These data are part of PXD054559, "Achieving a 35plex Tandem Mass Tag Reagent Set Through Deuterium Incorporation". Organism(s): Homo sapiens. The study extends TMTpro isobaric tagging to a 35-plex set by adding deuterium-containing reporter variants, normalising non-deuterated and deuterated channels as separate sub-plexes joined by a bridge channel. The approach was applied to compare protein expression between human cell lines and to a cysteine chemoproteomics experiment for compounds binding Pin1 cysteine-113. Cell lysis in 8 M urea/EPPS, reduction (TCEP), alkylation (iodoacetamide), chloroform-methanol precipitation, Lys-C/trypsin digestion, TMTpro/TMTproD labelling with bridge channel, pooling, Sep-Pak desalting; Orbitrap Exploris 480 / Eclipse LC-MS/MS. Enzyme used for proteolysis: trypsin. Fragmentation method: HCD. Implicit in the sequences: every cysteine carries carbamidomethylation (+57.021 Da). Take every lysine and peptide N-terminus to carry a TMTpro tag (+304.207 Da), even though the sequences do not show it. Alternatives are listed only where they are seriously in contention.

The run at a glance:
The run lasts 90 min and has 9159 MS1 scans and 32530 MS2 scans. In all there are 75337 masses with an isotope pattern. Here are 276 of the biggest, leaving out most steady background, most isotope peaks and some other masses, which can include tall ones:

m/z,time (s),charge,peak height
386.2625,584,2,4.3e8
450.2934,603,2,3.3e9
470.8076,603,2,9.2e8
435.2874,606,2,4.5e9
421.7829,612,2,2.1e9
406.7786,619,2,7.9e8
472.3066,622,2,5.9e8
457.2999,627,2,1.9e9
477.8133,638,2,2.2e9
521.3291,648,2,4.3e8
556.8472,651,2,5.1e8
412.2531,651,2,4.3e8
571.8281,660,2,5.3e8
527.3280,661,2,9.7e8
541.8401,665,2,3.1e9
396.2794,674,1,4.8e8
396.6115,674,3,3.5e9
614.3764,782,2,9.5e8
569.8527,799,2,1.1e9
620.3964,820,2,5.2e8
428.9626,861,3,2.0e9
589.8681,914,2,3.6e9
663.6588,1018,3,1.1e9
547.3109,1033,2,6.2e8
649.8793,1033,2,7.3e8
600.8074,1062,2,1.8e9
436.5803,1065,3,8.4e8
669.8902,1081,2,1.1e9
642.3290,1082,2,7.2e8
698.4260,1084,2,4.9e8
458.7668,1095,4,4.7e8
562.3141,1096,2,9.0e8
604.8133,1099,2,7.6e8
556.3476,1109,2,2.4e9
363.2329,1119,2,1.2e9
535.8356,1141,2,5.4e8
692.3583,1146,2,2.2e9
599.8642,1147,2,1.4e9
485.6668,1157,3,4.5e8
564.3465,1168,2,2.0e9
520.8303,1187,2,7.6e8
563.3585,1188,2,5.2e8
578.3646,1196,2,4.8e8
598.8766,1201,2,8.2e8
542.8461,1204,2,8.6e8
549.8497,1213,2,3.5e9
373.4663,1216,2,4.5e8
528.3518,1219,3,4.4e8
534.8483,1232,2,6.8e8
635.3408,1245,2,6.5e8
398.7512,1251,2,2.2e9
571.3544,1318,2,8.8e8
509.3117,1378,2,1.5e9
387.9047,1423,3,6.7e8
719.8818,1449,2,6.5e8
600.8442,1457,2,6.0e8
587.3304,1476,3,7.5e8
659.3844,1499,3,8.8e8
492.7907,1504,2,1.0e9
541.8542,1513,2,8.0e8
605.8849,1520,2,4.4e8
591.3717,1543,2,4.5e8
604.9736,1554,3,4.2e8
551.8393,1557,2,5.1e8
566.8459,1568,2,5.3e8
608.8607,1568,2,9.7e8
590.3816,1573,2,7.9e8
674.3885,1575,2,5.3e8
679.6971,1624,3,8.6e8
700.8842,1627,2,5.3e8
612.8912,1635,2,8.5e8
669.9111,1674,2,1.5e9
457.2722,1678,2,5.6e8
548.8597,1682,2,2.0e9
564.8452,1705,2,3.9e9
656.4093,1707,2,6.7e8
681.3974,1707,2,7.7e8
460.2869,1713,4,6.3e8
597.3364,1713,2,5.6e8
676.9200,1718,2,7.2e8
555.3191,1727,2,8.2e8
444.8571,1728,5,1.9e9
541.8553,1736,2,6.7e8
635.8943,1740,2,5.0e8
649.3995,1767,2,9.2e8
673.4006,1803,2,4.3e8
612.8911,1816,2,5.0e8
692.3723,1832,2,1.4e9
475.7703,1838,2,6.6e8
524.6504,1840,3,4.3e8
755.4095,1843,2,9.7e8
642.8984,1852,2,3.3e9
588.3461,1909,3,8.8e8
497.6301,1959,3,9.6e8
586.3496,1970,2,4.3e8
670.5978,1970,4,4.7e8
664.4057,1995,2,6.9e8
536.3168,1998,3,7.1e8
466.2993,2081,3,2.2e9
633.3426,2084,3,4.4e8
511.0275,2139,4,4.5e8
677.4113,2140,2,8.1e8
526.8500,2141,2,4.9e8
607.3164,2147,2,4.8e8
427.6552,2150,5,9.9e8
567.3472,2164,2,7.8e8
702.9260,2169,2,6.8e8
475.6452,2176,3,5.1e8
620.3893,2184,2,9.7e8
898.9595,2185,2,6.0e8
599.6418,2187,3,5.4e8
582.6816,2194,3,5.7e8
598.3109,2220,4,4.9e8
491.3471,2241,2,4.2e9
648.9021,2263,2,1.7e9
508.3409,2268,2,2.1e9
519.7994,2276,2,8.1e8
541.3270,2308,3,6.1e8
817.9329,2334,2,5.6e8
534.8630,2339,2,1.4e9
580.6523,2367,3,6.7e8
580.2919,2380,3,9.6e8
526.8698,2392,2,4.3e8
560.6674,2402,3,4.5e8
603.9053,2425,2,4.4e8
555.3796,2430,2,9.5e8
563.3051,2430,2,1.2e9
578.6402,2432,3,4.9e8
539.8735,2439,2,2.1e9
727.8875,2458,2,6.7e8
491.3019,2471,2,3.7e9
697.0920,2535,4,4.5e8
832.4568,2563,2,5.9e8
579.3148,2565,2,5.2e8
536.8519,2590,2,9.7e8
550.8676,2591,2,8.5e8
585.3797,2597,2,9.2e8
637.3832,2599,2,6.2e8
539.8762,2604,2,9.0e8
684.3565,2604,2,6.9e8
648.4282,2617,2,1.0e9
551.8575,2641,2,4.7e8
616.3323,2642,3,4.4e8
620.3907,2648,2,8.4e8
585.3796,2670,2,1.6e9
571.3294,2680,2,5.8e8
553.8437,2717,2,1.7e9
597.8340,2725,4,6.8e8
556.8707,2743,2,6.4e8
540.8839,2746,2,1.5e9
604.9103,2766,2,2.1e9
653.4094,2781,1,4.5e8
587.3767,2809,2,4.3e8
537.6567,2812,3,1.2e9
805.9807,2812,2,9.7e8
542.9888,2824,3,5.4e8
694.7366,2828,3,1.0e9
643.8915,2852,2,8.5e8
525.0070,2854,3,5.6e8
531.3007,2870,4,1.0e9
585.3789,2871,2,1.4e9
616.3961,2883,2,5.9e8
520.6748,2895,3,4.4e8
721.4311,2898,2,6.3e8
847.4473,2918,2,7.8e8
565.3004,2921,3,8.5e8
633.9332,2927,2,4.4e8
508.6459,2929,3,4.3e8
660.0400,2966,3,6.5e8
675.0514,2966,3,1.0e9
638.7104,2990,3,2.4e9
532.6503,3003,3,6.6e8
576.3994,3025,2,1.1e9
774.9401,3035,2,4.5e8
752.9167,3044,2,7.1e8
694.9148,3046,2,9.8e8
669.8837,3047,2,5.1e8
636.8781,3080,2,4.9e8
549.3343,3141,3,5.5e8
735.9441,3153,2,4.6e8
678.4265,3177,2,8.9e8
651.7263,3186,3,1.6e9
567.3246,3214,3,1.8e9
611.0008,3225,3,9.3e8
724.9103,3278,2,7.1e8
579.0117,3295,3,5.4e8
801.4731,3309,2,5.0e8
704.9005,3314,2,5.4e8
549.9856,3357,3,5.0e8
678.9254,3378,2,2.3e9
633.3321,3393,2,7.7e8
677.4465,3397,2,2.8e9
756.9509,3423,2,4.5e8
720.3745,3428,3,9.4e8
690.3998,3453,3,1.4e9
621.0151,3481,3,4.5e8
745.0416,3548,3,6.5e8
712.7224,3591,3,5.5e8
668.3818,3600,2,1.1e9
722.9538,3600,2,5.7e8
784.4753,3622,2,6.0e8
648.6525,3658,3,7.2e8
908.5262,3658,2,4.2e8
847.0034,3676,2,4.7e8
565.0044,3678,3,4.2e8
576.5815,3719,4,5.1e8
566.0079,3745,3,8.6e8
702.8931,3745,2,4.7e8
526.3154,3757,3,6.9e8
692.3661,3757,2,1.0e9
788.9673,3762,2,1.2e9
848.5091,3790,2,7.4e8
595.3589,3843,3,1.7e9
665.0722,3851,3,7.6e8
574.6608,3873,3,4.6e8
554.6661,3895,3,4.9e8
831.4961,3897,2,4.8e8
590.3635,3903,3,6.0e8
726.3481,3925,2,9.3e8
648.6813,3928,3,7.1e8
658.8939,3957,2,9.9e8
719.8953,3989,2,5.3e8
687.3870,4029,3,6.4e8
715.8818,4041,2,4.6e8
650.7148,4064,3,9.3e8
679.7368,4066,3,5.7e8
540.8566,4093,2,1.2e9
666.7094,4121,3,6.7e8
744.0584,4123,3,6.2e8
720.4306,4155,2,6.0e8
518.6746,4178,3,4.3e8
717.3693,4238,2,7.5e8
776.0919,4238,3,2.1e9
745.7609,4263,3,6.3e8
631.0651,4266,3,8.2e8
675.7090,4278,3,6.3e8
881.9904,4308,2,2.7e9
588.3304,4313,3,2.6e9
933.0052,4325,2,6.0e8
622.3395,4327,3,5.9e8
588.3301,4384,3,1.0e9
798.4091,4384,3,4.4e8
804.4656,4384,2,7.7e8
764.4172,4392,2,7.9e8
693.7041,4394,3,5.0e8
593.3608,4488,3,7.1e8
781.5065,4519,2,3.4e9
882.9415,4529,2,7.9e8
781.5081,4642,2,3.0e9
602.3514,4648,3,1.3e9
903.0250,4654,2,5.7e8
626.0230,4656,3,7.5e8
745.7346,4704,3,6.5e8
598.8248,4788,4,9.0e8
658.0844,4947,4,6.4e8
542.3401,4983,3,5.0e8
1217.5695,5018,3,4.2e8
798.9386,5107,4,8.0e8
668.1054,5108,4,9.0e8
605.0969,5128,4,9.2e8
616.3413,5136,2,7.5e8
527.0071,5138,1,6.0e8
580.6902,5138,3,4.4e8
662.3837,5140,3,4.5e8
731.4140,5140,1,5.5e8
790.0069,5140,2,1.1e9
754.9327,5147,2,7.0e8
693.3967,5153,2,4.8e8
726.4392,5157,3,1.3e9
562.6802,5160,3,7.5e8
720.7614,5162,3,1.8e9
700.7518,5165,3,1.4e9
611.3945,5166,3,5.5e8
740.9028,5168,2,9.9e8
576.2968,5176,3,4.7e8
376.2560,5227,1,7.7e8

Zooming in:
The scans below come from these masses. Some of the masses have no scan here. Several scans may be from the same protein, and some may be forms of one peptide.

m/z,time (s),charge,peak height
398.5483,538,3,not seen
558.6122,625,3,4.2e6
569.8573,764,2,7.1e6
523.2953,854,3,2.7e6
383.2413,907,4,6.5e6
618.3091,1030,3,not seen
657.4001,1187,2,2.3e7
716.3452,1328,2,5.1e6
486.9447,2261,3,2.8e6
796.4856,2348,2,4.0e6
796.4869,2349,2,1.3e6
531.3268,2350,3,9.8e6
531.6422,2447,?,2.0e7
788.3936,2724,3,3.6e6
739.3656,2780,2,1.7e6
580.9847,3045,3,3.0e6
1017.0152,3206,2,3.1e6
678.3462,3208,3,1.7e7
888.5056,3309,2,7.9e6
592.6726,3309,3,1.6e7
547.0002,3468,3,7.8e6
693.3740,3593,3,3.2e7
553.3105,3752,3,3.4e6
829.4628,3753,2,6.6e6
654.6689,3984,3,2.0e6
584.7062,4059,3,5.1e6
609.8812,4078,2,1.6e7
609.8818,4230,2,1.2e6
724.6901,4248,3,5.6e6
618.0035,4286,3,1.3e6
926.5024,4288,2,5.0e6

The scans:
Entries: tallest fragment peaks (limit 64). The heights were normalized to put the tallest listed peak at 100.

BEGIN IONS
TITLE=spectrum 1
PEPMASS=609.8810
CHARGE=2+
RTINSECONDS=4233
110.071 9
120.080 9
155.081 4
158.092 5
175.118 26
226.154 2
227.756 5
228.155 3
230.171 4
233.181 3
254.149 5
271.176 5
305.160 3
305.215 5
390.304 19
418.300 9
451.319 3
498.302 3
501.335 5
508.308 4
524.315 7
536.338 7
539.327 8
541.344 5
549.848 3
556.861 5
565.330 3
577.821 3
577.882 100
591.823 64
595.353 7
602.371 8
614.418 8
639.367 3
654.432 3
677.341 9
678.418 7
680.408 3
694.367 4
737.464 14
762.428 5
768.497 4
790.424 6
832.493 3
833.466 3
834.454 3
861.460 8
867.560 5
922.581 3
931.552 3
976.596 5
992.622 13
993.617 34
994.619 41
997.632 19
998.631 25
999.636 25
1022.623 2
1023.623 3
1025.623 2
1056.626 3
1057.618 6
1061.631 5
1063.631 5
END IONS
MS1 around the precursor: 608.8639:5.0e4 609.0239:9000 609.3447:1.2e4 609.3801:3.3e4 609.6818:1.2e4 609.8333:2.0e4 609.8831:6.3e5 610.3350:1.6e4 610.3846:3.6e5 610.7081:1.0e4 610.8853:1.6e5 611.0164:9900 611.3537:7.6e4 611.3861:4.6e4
Peak identities:
158.092	y1-NH3
175.118	y1
271.176	y5^2+
305.215	intact tag
390.304	a1
418.300	b1
501.335	b2-CH4SO
524.315	y5-NH3
541.344	y5
565.330	b2
577.882	parent-CH4SO^2+
614.418	b3-CH4SO
654.432	y6
678.418	b3
737.464	y7-CH4SO
768.497	b5-CH4SO
832.493	b5
867.560	b6-CH4SO
931.552	b6
Match: IM(ox)LPGVLR, probability 0.99
Source protein: H/ACA ribonucleoprotein complex subunit DKC1 (DKC1, O60832)

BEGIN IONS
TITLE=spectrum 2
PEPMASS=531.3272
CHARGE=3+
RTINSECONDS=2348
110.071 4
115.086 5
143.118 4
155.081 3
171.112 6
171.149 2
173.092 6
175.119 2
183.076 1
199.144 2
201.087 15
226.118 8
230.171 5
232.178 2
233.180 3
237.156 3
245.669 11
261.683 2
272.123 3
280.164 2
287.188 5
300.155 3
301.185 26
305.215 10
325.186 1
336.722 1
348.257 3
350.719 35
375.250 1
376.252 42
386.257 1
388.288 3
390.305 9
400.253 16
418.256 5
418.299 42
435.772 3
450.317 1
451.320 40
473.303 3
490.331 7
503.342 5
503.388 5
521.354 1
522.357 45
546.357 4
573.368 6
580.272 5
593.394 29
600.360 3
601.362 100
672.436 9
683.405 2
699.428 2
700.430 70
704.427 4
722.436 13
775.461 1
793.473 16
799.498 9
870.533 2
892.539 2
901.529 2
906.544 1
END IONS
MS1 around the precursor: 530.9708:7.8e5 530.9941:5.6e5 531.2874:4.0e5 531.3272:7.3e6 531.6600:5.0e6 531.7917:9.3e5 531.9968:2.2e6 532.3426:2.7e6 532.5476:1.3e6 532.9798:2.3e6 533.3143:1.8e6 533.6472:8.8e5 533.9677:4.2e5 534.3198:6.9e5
Peak identities:
143.118	VA-CO internal
171.112	VA internal
171.149	VV-CO internal
173.092	AE-CO internal
183.076	AE-H2O internal
199.144	VV internal
201.087	AE internal
226.118	PQ internal
261.683	y2^2+
272.123	AEA internal
300.155	VAE internal
305.215	intact tag
325.186	PQV internal
348.257	a1
376.252	b1
451.320	y1
473.303	b2
522.357	y2
573.368	a3
593.394	y3
601.362	b3
672.436	a4
683.405	b4-NH3
700.430	b4
704.427	y4-H2O
722.436	y4
775.461	y5-H2O
793.473	y5
799.498	b5
870.533	b6
892.539	y6
Match: APQVVAEAAK, probability 0.99
Source protein: H/ACA ribonucleoprotein complex subunit DKC1 (DKC1, O60832)

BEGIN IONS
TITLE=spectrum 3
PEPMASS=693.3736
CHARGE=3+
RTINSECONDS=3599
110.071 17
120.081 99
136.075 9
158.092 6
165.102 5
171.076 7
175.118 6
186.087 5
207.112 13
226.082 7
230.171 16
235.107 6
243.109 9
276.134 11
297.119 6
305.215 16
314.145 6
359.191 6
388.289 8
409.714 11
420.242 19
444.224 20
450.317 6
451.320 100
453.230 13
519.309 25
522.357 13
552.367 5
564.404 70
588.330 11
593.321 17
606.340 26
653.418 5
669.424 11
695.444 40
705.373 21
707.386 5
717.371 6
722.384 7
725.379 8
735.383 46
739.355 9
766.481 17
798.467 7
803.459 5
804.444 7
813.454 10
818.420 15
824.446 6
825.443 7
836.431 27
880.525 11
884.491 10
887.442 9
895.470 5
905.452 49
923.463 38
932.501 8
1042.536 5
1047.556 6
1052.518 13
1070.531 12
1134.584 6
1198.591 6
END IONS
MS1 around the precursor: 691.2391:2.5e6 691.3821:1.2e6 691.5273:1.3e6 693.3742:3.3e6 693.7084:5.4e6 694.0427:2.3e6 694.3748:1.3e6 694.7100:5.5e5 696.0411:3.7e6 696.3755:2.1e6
Peak identities:
120.081	imm(F)
158.092	NA-CO internal
186.087	NA internal
207.112	SF-CO internal
235.107	SF internal
243.109	QN internal
276.134	FQ internal
305.215	intact tag
314.145	QNA internal
420.242	b1
451.320	y1
519.309	b2
564.404	y2
588.330	b3-H2O
606.340	b3
695.444	y3
707.386	a4
717.371	b4-H2O
735.383	b4
766.481	y4
818.420	b5-H2O
836.431	b5
880.525	y5
895.470	a6
905.452	b6-H2O
923.463	b6
1042.536	a7
1052.518	b7-H2O
1070.531	b7
1198.591	b8
Match: DVSETSFQNAMLK, probability 0.99
Source protein: E3 ubiquitin-protein ligase listerin (LTN1, O94822)

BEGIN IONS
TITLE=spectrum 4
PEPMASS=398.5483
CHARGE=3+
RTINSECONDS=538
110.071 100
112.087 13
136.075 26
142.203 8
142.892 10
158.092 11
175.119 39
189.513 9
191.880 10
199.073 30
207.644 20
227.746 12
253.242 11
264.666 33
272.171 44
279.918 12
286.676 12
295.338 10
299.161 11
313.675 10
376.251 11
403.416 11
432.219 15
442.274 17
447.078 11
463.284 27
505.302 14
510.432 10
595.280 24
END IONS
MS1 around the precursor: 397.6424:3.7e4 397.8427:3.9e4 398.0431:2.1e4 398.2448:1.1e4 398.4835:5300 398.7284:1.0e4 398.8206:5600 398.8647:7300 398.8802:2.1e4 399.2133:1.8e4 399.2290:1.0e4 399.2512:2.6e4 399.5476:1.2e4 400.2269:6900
Peak identities: nothing assigned
Match: none found

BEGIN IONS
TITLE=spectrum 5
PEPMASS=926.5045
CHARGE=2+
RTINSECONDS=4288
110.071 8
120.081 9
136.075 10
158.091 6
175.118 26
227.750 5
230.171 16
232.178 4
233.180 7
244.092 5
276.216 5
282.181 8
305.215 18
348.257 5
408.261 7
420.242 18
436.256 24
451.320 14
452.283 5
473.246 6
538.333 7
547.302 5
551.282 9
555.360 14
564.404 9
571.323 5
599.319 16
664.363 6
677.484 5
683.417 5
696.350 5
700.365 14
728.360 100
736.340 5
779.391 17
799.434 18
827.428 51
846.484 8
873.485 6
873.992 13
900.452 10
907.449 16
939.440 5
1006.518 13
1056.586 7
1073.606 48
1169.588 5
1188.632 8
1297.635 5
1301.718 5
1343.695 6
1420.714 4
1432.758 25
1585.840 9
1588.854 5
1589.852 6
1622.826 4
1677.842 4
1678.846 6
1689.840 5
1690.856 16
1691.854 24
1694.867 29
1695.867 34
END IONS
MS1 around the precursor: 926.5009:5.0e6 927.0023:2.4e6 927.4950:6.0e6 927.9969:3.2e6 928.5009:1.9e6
Peak identities:
136.075	imm(Y)
158.091	y1-NH3
175.118	y1
282.181	PLA internal
305.215	intact tag
420.242	b1
538.333	y5-NH3
551.282	b2
555.360	y5
664.363	b3
683.417	y6
779.391	b4
846.484	y7
907.449	b5
1006.518	b6
1056.586	y9-NH3
1073.606	y9
1169.588	b7
1188.632	y10
1297.635	b8
1301.718	y11
1432.758	y12
Match: DMLDQVYQPLAVR, probability 0.99
Source protein: Transport and Golgi organization protein 6 homolog (TANGO6, Q9C0B7)

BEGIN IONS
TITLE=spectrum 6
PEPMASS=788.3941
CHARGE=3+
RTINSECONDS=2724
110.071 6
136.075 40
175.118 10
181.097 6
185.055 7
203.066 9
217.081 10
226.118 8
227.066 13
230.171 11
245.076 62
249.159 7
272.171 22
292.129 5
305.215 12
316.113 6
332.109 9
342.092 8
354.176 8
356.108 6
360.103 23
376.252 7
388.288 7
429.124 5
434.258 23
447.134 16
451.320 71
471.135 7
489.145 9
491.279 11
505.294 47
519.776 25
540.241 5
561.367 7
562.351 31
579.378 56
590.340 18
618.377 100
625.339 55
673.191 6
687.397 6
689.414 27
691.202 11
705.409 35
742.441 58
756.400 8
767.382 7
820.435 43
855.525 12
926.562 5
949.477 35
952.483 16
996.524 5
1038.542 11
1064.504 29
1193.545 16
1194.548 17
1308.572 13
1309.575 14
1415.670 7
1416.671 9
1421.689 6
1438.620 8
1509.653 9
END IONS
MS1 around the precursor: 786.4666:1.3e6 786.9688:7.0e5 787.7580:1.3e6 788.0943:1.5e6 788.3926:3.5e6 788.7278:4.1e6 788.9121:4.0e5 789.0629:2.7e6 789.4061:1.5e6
Peak identities:
136.075	imm(Y)
185.055	SD-H2O internal
203.066	SD internal
217.081	DE-CO internal
227.066	DE-H2O internal
245.076	DE internal
292.129	YQ internal
305.215	intact tag
316.113	DEA internal
332.109	SDE internal
342.092	DED-H2O internal
360.103	DED internal
434.258	b1
447.134	SDED internal
451.320	y1
489.145	DEDE internal
505.294	b2
561.367	y2-H2O
562.351	y2-NH3
579.378	y2
618.377	b3
687.397	b4-H2O
705.409	b4
742.441	y3
820.435	b5
855.525	y4
926.562	y5
949.477	b6
1064.504	b7
1193.545	b8
1194.548	b8 isotope
1308.572	b9
1309.575	b9 isotope
Match: EAISDEDEDEALYQK, probability 0.99
Source protein: Transport and Golgi organization protein 6 homolog (TANGO6, Q9C0B7)

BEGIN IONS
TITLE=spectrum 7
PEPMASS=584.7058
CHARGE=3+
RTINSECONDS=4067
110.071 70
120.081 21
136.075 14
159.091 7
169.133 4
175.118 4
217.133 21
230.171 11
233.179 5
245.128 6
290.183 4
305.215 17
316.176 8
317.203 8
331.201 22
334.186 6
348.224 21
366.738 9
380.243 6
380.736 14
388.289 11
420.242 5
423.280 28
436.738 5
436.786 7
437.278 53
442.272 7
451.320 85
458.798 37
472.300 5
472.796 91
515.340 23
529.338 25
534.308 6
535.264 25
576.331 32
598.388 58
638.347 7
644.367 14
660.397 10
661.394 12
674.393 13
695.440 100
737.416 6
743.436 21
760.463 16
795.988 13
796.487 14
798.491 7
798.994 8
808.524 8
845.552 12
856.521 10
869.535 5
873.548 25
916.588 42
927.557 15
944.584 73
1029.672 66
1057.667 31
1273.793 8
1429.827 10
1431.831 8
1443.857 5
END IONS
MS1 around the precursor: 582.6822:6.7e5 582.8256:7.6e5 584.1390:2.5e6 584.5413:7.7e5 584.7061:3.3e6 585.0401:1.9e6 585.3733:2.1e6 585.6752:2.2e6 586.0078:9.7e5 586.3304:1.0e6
Peak identities:
120.081	imm(F)
217.133	PF-CO internal
245.128	PF internal
305.215	intact tag
331.201	b3^2+
348.224	y3^2+
380.736	b4^2+
437.278	b5^2+
451.320	y1
472.796	b6^2+
529.338	b7^2+
598.388	y2
644.367	b3-NH3
661.394	b3
695.440	y3
743.436	b4-NH3
760.463	b4
808.524	y4
845.552	a5
856.521	b5-NH3
873.548	b5
916.588	a6
927.557	b6-NH3
944.584	b6
1029.672	a7
1057.667	b7
1273.793	y9-H2O
Match: RAEVLALPFK, probability 0.99
Source protein: Integrator complex subunit 9 (INTS9, Q9NV88)

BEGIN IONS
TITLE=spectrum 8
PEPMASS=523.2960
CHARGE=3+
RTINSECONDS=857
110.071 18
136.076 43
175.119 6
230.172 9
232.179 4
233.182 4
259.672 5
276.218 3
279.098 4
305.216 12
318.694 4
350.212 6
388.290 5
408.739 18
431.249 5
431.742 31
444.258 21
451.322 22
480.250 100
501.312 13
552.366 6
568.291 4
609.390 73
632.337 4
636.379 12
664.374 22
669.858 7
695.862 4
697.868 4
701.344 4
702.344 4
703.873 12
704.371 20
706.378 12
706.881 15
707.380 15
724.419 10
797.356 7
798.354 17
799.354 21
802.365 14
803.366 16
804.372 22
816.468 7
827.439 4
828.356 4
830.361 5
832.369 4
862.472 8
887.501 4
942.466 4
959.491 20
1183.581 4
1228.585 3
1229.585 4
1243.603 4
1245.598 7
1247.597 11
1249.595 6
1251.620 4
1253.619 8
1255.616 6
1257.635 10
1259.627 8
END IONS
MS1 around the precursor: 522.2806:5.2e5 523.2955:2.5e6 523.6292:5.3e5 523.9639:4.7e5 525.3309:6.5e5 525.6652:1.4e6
Peak identities:
136.076	imm(Y)
259.672	b2^2+
279.098	YN(deam) internal
305.216	intact tag
451.322	y1
480.250	b5^2+
501.312	b2-NH3
552.366	y2
609.390	y3
664.374	b3-NH3
724.419	y4
827.439	b4-NH3
942.466	b5-NH3
959.491	b5
Match: RGYYN(deam)GTK, probability 0.99
Source protein: Peptidyl-prolyl cis-trans isomerase-like 1 (PPIL1, Q9Y3C6)

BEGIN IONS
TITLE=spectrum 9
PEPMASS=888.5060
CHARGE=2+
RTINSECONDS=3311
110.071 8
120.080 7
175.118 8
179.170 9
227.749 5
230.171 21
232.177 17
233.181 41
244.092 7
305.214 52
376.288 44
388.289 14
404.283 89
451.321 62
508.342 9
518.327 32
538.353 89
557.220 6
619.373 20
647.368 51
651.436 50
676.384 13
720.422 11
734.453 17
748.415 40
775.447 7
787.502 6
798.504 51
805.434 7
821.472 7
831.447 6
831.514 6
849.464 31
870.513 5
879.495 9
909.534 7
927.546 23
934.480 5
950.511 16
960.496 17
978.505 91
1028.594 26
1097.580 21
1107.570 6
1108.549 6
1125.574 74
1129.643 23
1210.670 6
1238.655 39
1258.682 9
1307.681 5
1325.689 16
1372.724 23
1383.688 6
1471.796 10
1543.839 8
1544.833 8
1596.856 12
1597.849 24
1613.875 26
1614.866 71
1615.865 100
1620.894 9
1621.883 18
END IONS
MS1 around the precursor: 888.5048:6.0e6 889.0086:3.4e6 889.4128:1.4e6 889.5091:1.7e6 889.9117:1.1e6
Peak identities:
120.080	imm(F)
244.092	NE internal
305.214	intact tag
376.288	a1
404.283	b1
451.321	y1
518.327	b2
538.353	y2
619.373	a3
647.368	b3
651.436	y3
720.422	a4
748.415	b4
798.504	y4
821.472	a5
831.447	b5-H2O
849.464	b5
879.495	parent-H2O^2+
909.534	y5-H2O
927.546	y5
950.511	a6
960.496	b6-H2O
978.505	b6
1028.594	y6
1097.580	a7
1107.570	b7-H2O
1108.549	b7-NH3
1125.574	b7
1129.643	y7
1210.670	a8
1238.655	b8
1258.682	y8
1307.681	b9-H2O
1325.689	b9
1372.724	y9
Match: VNETTEFLSK, probability 0.99
Source protein: Protein mono-ADP-ribosyltransferase PARP4 (PARP4, Q9UKK3)

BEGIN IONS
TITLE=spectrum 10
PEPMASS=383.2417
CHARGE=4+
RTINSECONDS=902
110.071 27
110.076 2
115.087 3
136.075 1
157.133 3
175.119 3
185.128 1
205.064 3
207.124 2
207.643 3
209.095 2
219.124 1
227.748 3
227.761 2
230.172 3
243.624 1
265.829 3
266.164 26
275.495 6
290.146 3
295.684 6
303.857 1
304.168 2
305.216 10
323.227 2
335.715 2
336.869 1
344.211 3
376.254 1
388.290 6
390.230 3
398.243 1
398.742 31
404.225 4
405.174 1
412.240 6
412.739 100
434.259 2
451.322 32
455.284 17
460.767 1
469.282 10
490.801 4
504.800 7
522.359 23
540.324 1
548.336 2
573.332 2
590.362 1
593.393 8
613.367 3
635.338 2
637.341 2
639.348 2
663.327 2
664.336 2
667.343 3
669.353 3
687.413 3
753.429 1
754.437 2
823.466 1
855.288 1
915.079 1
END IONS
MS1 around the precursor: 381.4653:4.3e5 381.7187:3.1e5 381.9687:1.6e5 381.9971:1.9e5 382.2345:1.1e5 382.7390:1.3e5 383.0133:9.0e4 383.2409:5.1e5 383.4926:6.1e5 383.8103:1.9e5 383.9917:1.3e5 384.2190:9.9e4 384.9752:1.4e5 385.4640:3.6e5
Peak identities:
110.071	imm(H)
157.133	LA-CO internal
185.128	LA internal
275.495	b4^3+
295.684	b2^2+
305.216	intact tag
336.869	b6^3+
344.211	b3^2+
404.225	b4-NH3^2+
412.739	b4^2+
434.259	b1
451.322	y1
460.767	b5-NH3^2+
469.282	b5^2+
504.800	b6^2+
522.359	y2
540.324	b7^2+
573.332	b2-NH3
590.362	b2
593.393	y3
687.413	b3
Match: ERPHLAAK, probability 0.99
Source protein: Transport and Golgi organization protein 6 homolog (TANGO6, Q9C0B7)

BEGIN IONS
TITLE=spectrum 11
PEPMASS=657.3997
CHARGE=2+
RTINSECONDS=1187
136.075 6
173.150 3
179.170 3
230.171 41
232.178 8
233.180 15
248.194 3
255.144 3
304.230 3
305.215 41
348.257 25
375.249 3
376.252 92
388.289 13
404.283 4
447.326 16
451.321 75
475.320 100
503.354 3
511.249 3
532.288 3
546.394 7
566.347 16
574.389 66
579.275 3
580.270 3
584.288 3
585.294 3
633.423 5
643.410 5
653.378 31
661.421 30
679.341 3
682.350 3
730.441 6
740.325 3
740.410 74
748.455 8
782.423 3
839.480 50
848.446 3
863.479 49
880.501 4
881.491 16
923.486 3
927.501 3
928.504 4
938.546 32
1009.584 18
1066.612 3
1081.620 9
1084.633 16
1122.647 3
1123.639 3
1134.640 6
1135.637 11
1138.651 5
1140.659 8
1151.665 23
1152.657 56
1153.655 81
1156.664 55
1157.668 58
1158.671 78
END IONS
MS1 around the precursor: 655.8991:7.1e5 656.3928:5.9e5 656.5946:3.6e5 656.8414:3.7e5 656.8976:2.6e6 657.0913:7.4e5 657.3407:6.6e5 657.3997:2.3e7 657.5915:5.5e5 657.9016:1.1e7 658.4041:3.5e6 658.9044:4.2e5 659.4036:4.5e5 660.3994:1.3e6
Peak identities:
305.215	intact tag
348.257	a1
376.252	b1
447.326	a2
451.321	y1
475.320	b2
546.394	a3
566.347	y2
574.389	b3
633.423	a4
643.410	b4-H2O
653.378	y3
661.421	b4
730.441	b5-H2O
740.410	y4
748.455	b5
839.480	y5
863.479	b6
938.546	y6
Match: AVVSSDK, probability 0.99
Source protein: Peptidylprolyl isomerase domain and WD repeat-containing protein 1 (PPWD1, Q96BP3)

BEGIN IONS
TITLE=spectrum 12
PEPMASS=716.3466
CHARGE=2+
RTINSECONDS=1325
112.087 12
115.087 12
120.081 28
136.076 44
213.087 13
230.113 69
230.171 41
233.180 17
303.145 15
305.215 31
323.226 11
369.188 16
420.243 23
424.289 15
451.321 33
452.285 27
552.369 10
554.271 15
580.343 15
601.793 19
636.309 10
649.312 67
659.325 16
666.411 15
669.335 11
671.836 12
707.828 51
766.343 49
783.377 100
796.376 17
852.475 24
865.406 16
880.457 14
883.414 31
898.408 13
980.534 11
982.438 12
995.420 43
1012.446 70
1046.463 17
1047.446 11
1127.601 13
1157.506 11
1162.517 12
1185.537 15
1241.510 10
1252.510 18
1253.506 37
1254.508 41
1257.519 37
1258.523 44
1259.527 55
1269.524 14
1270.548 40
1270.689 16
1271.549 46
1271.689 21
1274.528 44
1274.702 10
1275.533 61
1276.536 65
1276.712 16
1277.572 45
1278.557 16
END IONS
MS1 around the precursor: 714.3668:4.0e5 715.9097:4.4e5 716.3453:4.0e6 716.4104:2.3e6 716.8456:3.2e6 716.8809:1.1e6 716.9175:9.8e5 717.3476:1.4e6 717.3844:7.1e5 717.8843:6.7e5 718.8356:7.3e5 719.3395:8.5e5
Peak identities:
112.087	imm(R-NH3)
120.081	imm(F)
136.076	imm(Y)
213.087	y2-NH3
230.113	y2
305.215	intact tag
369.188	y3-NH3
420.243	b1
554.271	FSYR internal
601.793	b7^2+
636.309	y5
649.312	b3
707.828	parent-NH3^2+
766.343	y6-NH3
783.377	y6
796.376	b4
865.406	b5-H2O
883.414	b5
898.408	y7
995.420	y8-NH3
1012.446	y8
1046.463	b6
1185.537	b7-NH3
Match: DNDFSYRPN, probability 0.99
Source protein: General transcription factor 3C polypeptide 6 (GTF3C6, Q969F1)

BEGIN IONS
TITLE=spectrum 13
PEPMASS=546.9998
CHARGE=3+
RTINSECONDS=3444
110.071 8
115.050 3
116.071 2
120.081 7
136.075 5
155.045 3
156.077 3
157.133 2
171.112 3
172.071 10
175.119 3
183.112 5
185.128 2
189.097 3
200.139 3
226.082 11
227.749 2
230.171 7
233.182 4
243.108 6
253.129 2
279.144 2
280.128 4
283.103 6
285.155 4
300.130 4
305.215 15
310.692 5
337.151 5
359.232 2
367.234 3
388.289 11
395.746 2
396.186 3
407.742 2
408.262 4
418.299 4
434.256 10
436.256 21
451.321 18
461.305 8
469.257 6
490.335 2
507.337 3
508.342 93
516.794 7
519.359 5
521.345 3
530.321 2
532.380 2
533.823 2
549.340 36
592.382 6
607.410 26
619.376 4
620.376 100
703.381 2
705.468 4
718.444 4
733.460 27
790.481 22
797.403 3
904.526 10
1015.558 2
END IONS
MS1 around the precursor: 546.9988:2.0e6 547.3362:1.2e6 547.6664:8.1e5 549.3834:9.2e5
Peak identities:
157.133	LA-CO internal
171.112	LG internal
172.071	GN internal
185.128	LA internal
243.108	NQ internal
285.155	LGN internal
300.130	GNQ internal
305.215	intact tag
408.262	a1
436.256	b1
451.321	y1
490.335	y2-H2O
508.342	y2
521.345	a2
549.340	b2
592.382	a3
607.410	y3
620.376	b3
705.468	a4
718.444	y4-NH3
733.460	b4
790.481	b5
904.526	b6
1015.558	b7-NH3
Match: MLALGNQVGK, probability 0.99
Source protein: Polycomb protein EED (EED, O75530)

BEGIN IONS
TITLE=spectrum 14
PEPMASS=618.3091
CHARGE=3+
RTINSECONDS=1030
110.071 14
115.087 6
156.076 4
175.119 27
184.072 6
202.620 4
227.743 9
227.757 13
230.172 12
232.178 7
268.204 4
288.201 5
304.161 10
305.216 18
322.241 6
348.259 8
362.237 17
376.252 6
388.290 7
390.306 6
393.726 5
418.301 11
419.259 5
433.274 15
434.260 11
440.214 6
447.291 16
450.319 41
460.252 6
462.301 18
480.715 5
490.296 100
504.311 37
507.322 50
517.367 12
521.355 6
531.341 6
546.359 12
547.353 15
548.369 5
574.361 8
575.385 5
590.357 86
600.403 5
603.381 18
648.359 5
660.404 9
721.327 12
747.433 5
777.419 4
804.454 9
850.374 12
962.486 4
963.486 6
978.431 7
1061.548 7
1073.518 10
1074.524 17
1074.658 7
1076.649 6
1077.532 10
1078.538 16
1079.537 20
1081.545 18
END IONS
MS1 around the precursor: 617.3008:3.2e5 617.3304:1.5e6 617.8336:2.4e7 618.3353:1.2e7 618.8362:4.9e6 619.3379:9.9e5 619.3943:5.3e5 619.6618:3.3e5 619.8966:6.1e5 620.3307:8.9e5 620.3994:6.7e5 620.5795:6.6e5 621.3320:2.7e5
Peak identities:
175.119	y1
305.216	intact tag
433.274	b1
460.252	y4
480.715	y8-H2O^2+
504.311	b2
575.385	a3
603.381	b3
660.404	b4
721.327	y6
747.433	b5
804.454	b6
850.374	y7
978.431	y8
Match: QAVGSGAQETCGLDR, probability 0.99
Source protein: Transport and Golgi organization protein 6 homolog (TANGO6, Q9C0B7)

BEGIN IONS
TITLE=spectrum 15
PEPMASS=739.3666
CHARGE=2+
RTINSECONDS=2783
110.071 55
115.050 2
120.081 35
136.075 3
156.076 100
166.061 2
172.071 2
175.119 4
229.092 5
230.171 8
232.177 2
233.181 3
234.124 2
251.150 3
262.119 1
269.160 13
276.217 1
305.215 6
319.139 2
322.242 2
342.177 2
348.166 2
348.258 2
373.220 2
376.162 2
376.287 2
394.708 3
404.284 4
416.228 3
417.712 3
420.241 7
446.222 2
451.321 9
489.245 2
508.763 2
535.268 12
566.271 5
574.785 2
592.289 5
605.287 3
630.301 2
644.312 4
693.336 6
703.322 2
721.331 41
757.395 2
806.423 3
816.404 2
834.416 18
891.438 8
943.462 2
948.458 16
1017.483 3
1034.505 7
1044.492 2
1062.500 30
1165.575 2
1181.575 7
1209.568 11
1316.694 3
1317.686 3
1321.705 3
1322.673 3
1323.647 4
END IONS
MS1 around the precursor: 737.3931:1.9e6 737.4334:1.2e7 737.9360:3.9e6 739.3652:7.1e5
Peak identities:
110.071	imm(H)
115.050	GG internal
120.081	imm(F)
156.076	y1
172.071	GN internal
229.092	GGN internal
234.124	NF-CO internal
251.150	y2-H2O
262.119	NF internal
269.160	y2
305.215	intact tag
319.139	GNF internal
342.177	LGGN internal
376.162	GGNF internal
416.228	y3
420.241	b1
535.268	b2
592.289	b3
644.312	y6
693.336	a4
703.322	b4-H2O
721.331	b4
757.395	y7
806.423	a5
816.404	b5-H2O
834.416	b5
891.438	b6
943.462	y9
948.458	b7
1034.505	a8
1044.492	b8-H2O
1062.500	b8
1181.575	a9
1209.568	b9
Match: DDGELGGNFLH, probability 0.99
Source protein: Single-stranded DNA-binding protein 3 (SSBP3, Q9BWW4)

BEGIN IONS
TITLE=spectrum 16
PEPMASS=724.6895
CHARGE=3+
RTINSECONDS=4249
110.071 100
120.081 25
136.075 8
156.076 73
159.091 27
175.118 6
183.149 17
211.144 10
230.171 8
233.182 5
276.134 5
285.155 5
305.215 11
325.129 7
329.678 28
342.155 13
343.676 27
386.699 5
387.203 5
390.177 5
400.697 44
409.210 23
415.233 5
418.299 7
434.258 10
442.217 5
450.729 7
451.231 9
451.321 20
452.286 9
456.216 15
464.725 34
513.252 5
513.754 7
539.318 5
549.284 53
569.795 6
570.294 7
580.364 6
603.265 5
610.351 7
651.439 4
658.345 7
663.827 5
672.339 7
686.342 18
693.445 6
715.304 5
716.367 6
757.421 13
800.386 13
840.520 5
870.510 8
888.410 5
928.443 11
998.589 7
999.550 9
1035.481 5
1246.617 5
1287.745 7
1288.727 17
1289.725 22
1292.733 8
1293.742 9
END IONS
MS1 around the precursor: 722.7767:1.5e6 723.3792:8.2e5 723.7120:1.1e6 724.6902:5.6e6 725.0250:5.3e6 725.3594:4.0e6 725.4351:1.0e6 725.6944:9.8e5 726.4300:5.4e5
Peak identities:
110.071	imm(H)
120.081	imm(F)
156.076	y1
159.091	imm(W)
183.149	PL-CO internal
211.144	PL internal
276.134	QF internal
285.155	GVQ internal
305.215	intact tag
342.155	y2
343.676	b3^2+
390.177	QFN internal
400.697	b4^2+
415.233	PLFG internal
434.258	b1
456.216	b5-NH3^2+
464.725	b5^2+
513.252	b6^2+
549.284	b2
569.795	b7^2+
570.294	b7^2+ isotope
603.265	y4
658.345	a3
686.342	b3
800.386	b4
928.443	b5
Match: EDHNQPLFGVQFNWH, probability 0.99
Source protein: Polycomb protein EED (EED, O75530)

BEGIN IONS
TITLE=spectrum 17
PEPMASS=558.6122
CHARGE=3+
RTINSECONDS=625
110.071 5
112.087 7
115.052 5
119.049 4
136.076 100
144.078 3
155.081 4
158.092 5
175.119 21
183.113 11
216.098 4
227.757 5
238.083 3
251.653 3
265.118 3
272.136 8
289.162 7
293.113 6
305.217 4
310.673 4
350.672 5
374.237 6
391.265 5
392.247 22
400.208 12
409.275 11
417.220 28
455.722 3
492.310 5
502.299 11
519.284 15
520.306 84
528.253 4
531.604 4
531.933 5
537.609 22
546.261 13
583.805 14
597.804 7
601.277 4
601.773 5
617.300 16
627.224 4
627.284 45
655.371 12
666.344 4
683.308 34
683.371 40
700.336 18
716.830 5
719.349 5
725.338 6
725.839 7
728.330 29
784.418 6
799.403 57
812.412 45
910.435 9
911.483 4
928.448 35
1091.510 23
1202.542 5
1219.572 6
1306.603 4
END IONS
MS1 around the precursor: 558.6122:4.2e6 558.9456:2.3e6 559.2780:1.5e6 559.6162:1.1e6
Peak identities: nothing assigned
Match: no reliable match

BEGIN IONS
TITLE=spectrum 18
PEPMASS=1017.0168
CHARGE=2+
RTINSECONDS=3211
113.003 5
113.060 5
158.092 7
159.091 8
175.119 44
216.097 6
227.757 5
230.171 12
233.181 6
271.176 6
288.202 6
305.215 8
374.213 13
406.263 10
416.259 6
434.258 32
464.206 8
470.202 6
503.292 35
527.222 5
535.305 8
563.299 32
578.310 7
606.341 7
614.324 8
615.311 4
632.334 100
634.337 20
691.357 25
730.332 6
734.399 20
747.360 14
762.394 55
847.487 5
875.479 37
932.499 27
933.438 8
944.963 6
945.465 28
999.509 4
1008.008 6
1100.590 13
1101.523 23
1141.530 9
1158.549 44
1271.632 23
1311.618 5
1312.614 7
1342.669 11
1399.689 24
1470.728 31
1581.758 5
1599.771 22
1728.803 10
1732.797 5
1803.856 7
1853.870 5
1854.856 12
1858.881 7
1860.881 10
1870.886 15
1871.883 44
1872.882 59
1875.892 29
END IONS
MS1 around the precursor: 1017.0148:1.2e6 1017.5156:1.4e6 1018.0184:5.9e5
Peak identities:
158.092	y1-NH3
159.091	imm(W)
175.119	y1
216.097	SQ internal
271.176	y2-NH3
288.202	y2
305.215	intact tag
406.263	a1
416.259	y3
434.258	b1
470.202	PAWD internal
503.292	y4
535.305	a2
563.299	b2
606.341	a3
614.324	y5-H2O
615.311	y5-NH3
632.334	y5
634.337	b3
691.357	b4
730.332	y6-NH3
734.399	a5
747.360	y6
762.394	b5
847.487	a6
875.479	b6
932.499	b7
933.438	y7
1008.008	parent-H2O^2+
1100.590	b9
1101.523	y9
1141.530	y10-NH3
1158.549	y10
1271.632	y11
1342.669	y12
1399.689	y13
1470.728	y14
1581.758	y15-H2O
1599.771	y15
1728.803	b14-NH3
Match: EEAGALGPAWDESQLR, probability 0.99
Source protein: Hypoxia-inducible factor 1-alpha inhibitor (HIF1AN, Q9NWT6)

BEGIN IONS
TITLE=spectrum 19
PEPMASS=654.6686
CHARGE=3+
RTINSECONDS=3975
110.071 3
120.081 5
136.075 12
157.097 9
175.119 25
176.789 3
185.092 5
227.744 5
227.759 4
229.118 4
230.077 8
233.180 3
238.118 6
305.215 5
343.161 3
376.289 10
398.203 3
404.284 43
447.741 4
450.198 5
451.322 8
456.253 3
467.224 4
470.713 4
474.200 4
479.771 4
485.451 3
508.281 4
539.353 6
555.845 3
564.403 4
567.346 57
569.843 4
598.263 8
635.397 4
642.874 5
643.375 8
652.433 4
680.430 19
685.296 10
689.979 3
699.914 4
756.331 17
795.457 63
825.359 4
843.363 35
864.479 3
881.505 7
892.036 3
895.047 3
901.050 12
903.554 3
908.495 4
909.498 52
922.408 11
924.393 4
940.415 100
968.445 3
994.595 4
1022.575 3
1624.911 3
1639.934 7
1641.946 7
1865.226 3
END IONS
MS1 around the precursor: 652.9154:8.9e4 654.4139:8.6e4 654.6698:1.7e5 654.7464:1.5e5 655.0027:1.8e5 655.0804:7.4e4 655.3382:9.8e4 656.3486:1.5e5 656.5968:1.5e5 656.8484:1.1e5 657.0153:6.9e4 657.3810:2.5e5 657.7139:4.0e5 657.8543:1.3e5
Peak identities:
136.075	imm(Y)
157.097	PS-CO internal
175.119	y1
185.092	PS internal
229.118	LD internal
230.077	DN internal
305.215	intact tag
343.161	LDN internal
376.289	a1
404.284	b1
450.198	y3-NH3
467.224	y3
470.713	y8^2+
474.200	PSASM internal
539.353	a2
567.346	b2
598.263	y4
652.433	a3
680.430	b3
685.296	y5
756.331	y6
795.457	b4
825.359	y7-H2O
843.363	y7
881.505	a5
909.498	b5
922.408	y8-H2O
940.415	y8
1022.575	b6
Match: VYLDNLPSASMYER, probability 0.99
Source protein: Peptidylprolyl isomerase domain and WD repeat-containing protein 1 (PPWD1, Q96BP3)

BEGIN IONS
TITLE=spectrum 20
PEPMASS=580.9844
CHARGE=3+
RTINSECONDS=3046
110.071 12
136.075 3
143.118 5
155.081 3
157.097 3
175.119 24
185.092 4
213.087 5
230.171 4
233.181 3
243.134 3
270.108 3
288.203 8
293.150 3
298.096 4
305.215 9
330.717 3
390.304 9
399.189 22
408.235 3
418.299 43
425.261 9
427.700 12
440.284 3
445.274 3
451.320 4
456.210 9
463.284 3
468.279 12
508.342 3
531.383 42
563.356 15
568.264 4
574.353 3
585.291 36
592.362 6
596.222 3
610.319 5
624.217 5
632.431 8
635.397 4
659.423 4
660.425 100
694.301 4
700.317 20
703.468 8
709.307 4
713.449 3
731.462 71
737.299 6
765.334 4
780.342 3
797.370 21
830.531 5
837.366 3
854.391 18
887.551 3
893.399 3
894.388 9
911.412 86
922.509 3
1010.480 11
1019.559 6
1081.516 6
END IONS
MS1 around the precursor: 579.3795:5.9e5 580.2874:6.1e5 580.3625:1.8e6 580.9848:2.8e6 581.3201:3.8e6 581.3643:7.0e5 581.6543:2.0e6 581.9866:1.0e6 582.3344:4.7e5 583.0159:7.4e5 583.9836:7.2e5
Peak identities:
110.071	imm(H)
155.081	GP internal
157.097	VG internal
175.119	y1
185.092	PD-CO internal
213.087	PD internal
243.134	LE internal
270.108	GPD internal
288.203	y2
293.150	y4^2+
298.096	CH internal
305.215	intact tag
390.304	a1
399.189	y6^2+
408.235	y3-NH3
418.299	b1
425.261	y3
427.700	y7^2+
456.210	y8^2+
531.383	b2
568.264	y4-NH3
585.291	y4
632.431	a3
660.425	b3
700.317	y5
703.468	a4
713.449	b4-H2O
731.462	b4
780.342	y6-NH3
797.370	y6
830.531	b5
837.366	y7-NH3
854.391	y7
887.551	b6
893.399	y8-H2O
894.388	y8-NH3
911.412	y8
1010.480	y9
1081.516	y10
Match: LLEAVGGPDCHLR, probability 0.99
Source protein: Sec1 family domain-containing protein 2 (SCFD2, Q8WU76)

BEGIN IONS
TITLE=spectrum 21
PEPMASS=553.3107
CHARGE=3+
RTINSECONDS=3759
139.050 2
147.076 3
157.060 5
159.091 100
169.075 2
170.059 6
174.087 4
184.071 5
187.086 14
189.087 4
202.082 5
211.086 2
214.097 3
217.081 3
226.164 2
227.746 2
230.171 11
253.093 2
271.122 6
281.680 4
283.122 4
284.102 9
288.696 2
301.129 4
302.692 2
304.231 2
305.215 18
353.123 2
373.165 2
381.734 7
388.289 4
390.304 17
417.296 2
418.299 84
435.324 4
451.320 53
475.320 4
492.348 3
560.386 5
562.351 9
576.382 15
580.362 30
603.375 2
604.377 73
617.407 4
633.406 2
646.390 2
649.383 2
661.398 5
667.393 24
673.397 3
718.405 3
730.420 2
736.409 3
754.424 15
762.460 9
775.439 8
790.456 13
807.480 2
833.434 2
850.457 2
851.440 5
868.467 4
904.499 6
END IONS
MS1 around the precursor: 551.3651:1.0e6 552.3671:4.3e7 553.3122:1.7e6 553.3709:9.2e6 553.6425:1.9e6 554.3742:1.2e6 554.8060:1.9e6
Peak identities:
159.091	imm(W)
174.087	NS-CO internal
184.071	NS-H2O internal
189.087	SE-CO internal
202.082	NS internal
217.081	SE internal
226.164	y1^2+
281.680	y2-H2O^2+
301.129	WN internal
305.215	intact tag
373.165	WW internal
390.304	a1
418.299	b1
451.320	y1
562.351	y2-H2O
576.382	a2
580.362	y2
604.377	b2
649.383	y3-H2O
667.393	y3
736.409	y4-H2O
754.424	y4
762.460	a3
790.456	b3
850.457	y5-H2O
851.440	y5-NH3
868.467	y5
904.499	b4
Match: LWWNSSEK, probability 0.99
Source protein: E3 ubiquitin-protein ligase listerin (LTN1, O94822)

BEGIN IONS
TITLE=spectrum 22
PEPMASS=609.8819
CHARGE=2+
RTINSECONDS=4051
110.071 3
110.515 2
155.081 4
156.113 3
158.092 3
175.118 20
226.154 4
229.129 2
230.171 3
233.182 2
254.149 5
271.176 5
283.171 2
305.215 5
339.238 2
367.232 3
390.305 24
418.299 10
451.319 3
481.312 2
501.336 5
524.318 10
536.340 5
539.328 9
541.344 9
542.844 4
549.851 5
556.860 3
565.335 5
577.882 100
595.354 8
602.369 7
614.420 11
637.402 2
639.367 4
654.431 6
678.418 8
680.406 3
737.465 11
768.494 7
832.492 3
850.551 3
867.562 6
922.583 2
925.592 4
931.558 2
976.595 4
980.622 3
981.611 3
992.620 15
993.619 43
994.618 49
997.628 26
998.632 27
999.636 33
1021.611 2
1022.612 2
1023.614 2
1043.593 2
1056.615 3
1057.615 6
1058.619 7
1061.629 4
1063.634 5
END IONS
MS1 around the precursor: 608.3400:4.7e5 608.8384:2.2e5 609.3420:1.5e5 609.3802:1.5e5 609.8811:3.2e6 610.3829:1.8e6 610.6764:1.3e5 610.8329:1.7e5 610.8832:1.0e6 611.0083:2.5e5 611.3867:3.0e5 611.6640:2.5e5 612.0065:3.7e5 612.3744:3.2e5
The same precursor as scan 1, but 3 min earlier. The peaks in common include that scan's b2, b3, b5, b6, y1, y5, y5^2+ and y6.
Peak identities:
158.092	y1-NH3
175.118	y1
271.176	y5^2+
305.215	intact tag
390.305	a1
418.299	b1
501.336	b2-CH4SO
524.318	y5-NH3
541.344	y5
565.335	b2
577.882	parent-CH4SO^2+
614.420	b3-CH4SO
637.402	y6-NH3
654.431	y6
678.418	b3
737.465	y7-CH4SO
768.494	b5-CH4SO
832.492	b5
867.562	b6-CH4SO
931.558	b6
Match: IM(ox)LPGVLR, probability 0.99
Source protein: H/ACA ribonucleoprotein complex subunit DKC1 (DKC1, O60832)

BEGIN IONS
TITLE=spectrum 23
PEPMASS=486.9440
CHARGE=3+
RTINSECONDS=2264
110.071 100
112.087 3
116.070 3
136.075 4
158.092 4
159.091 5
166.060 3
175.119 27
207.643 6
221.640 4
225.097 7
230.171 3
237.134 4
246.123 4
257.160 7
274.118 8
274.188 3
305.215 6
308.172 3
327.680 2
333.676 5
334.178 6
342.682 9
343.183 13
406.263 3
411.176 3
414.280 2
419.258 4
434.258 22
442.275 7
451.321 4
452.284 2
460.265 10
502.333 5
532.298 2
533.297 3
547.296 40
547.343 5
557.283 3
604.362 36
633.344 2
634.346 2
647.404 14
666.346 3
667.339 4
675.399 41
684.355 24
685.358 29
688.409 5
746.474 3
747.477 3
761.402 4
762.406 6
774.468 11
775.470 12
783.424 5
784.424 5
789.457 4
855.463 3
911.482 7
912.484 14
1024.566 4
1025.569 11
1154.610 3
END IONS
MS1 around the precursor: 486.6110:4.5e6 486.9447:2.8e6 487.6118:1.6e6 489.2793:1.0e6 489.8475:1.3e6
Peak identities:
110.071	imm(H)
112.087	imm(R-NH3)
158.092	y1-NH3
159.091	imm(W)
175.119	y1
225.097	HS internal
237.134	VH internal
246.123	SW-CO internal
257.160	y2-NH3
274.118	SW internal
274.188	y2
305.215	intact tag
308.172	AVH internal
333.676	y5-H2O^2+
334.178	y5-H2O^2+ isotope
342.682	y5^2+
343.183	y5^2+ isotope
406.263	a1
411.176	HSW internal
434.258	b1
460.265	y3
547.296	y4
547.343	b2
604.362	b3
633.344	b9-H2O^2+
647.404	a4
666.346	y5-H2O
675.399	b4
684.355	y5
685.358	y5 isotope
746.474	a5
747.477	a5 isotope
774.468	b5
775.470	b5 isotope
783.424	y6
784.424	y6 isotope
911.482	y8
912.484	y8 isotope
1024.566	y9
1025.569	y9 isotope
Match: ELGAVHSWVR picked at isotope +1, probability 0.99
Source protein: Period circadian protein homolog 1 (PER1, O15534)

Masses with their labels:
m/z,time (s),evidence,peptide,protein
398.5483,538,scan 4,unknown,-
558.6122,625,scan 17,unknown,-
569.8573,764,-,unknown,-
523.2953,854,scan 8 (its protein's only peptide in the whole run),RGYYN(deam)GTK,PPIL1 (rests on one peptide)
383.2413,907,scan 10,ERPHLAAK,TANGO6
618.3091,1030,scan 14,QAVGSGAQETCGLDR,TANGO6
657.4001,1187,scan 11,AVVSSDK,PPWD1
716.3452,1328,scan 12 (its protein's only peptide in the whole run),DNDFSYRPN,GTF3C6 (rests on one peptide)
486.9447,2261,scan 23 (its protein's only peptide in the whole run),ELGAVHSWVR picked at isotope +1,PER1 (rests on one peptide)
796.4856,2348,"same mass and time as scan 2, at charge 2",APQVVAEAAK,DKC1
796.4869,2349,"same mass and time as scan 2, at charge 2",APQVVAEAAK,DKC1
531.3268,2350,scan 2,APQVVAEAAK,DKC1
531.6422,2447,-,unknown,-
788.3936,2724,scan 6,EAISDEDEDEALYQK,TANGO6
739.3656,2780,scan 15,DDGELGGNFLH,SSBP3
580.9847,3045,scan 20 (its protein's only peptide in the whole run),LLEAVGGPDCHLR,SCFD2 (rests on one peptide)
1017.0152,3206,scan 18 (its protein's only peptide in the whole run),EEAGALGPAWDESQLR,HIF1AN (rests on one peptide)
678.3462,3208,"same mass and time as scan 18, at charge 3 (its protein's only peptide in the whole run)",EEAGALGPAWDESQLR,HIF1AN (rests on one peptide)
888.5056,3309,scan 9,VNETTEFLSK,PARP4
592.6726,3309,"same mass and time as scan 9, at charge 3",VNETTEFLSK,PARP4
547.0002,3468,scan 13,MLALGNQVGK,EED
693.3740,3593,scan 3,DVSETSFQNAMLK,LTN1
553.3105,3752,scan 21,LWWNSSEK,LTN1
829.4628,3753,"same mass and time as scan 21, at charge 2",LWWNSSEK,LTN1
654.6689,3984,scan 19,VYLDNLPSASMYER,PPWD1
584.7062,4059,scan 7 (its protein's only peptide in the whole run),RAEVLALPFK,INTS9 (rests on one peptide)
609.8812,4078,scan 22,IM(ox)LPGVLR,DKC1
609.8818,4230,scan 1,IM(ox)LPGVLR,DKC1
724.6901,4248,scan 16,EDHNQPLFGVQFNWH,EED
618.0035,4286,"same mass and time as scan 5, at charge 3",DMLDQVYQPLAVR,TANGO6
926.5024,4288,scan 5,DMLDQVYQPLAVR,TANGO6

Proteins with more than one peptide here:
- Scans 1, 2 and 22: 2 peptides of H/ACA ribonucleoprotein complex subunit DKC1 (DKC1, O60832). These scans cover residues 315-322 and 434-443 of its 514 residues.
- Scans 3 and 21: 2 peptides of E3 ubiquitin-protein ligase listerin (LTN1, O94822). These scans cover residues 1332-1344 and 1581-1588 of its 1766 residues.
- Scans 5, 6, 10 and 14: 4 peptides of Transport and Golgi organization protein 6 homolog (TANGO6, Q9C0B7). These scans cover residues 5-19, 261-273, 407-414 and 553-567 of its 1094 residues.
- Scans 11 and 19: 2 peptides of Peptidylprolyl isomerase domain and WD repeat-containing protein 1 (PPWD1, Q96BP3). These scans cover residues 72-85 and 237-243 of its 646 residues.
- Scans 13 and 16: 2 peptides of Polycomb protein EED (EED, O75530). These scans cover residues 90-104 and 376-385 of its 441 residues.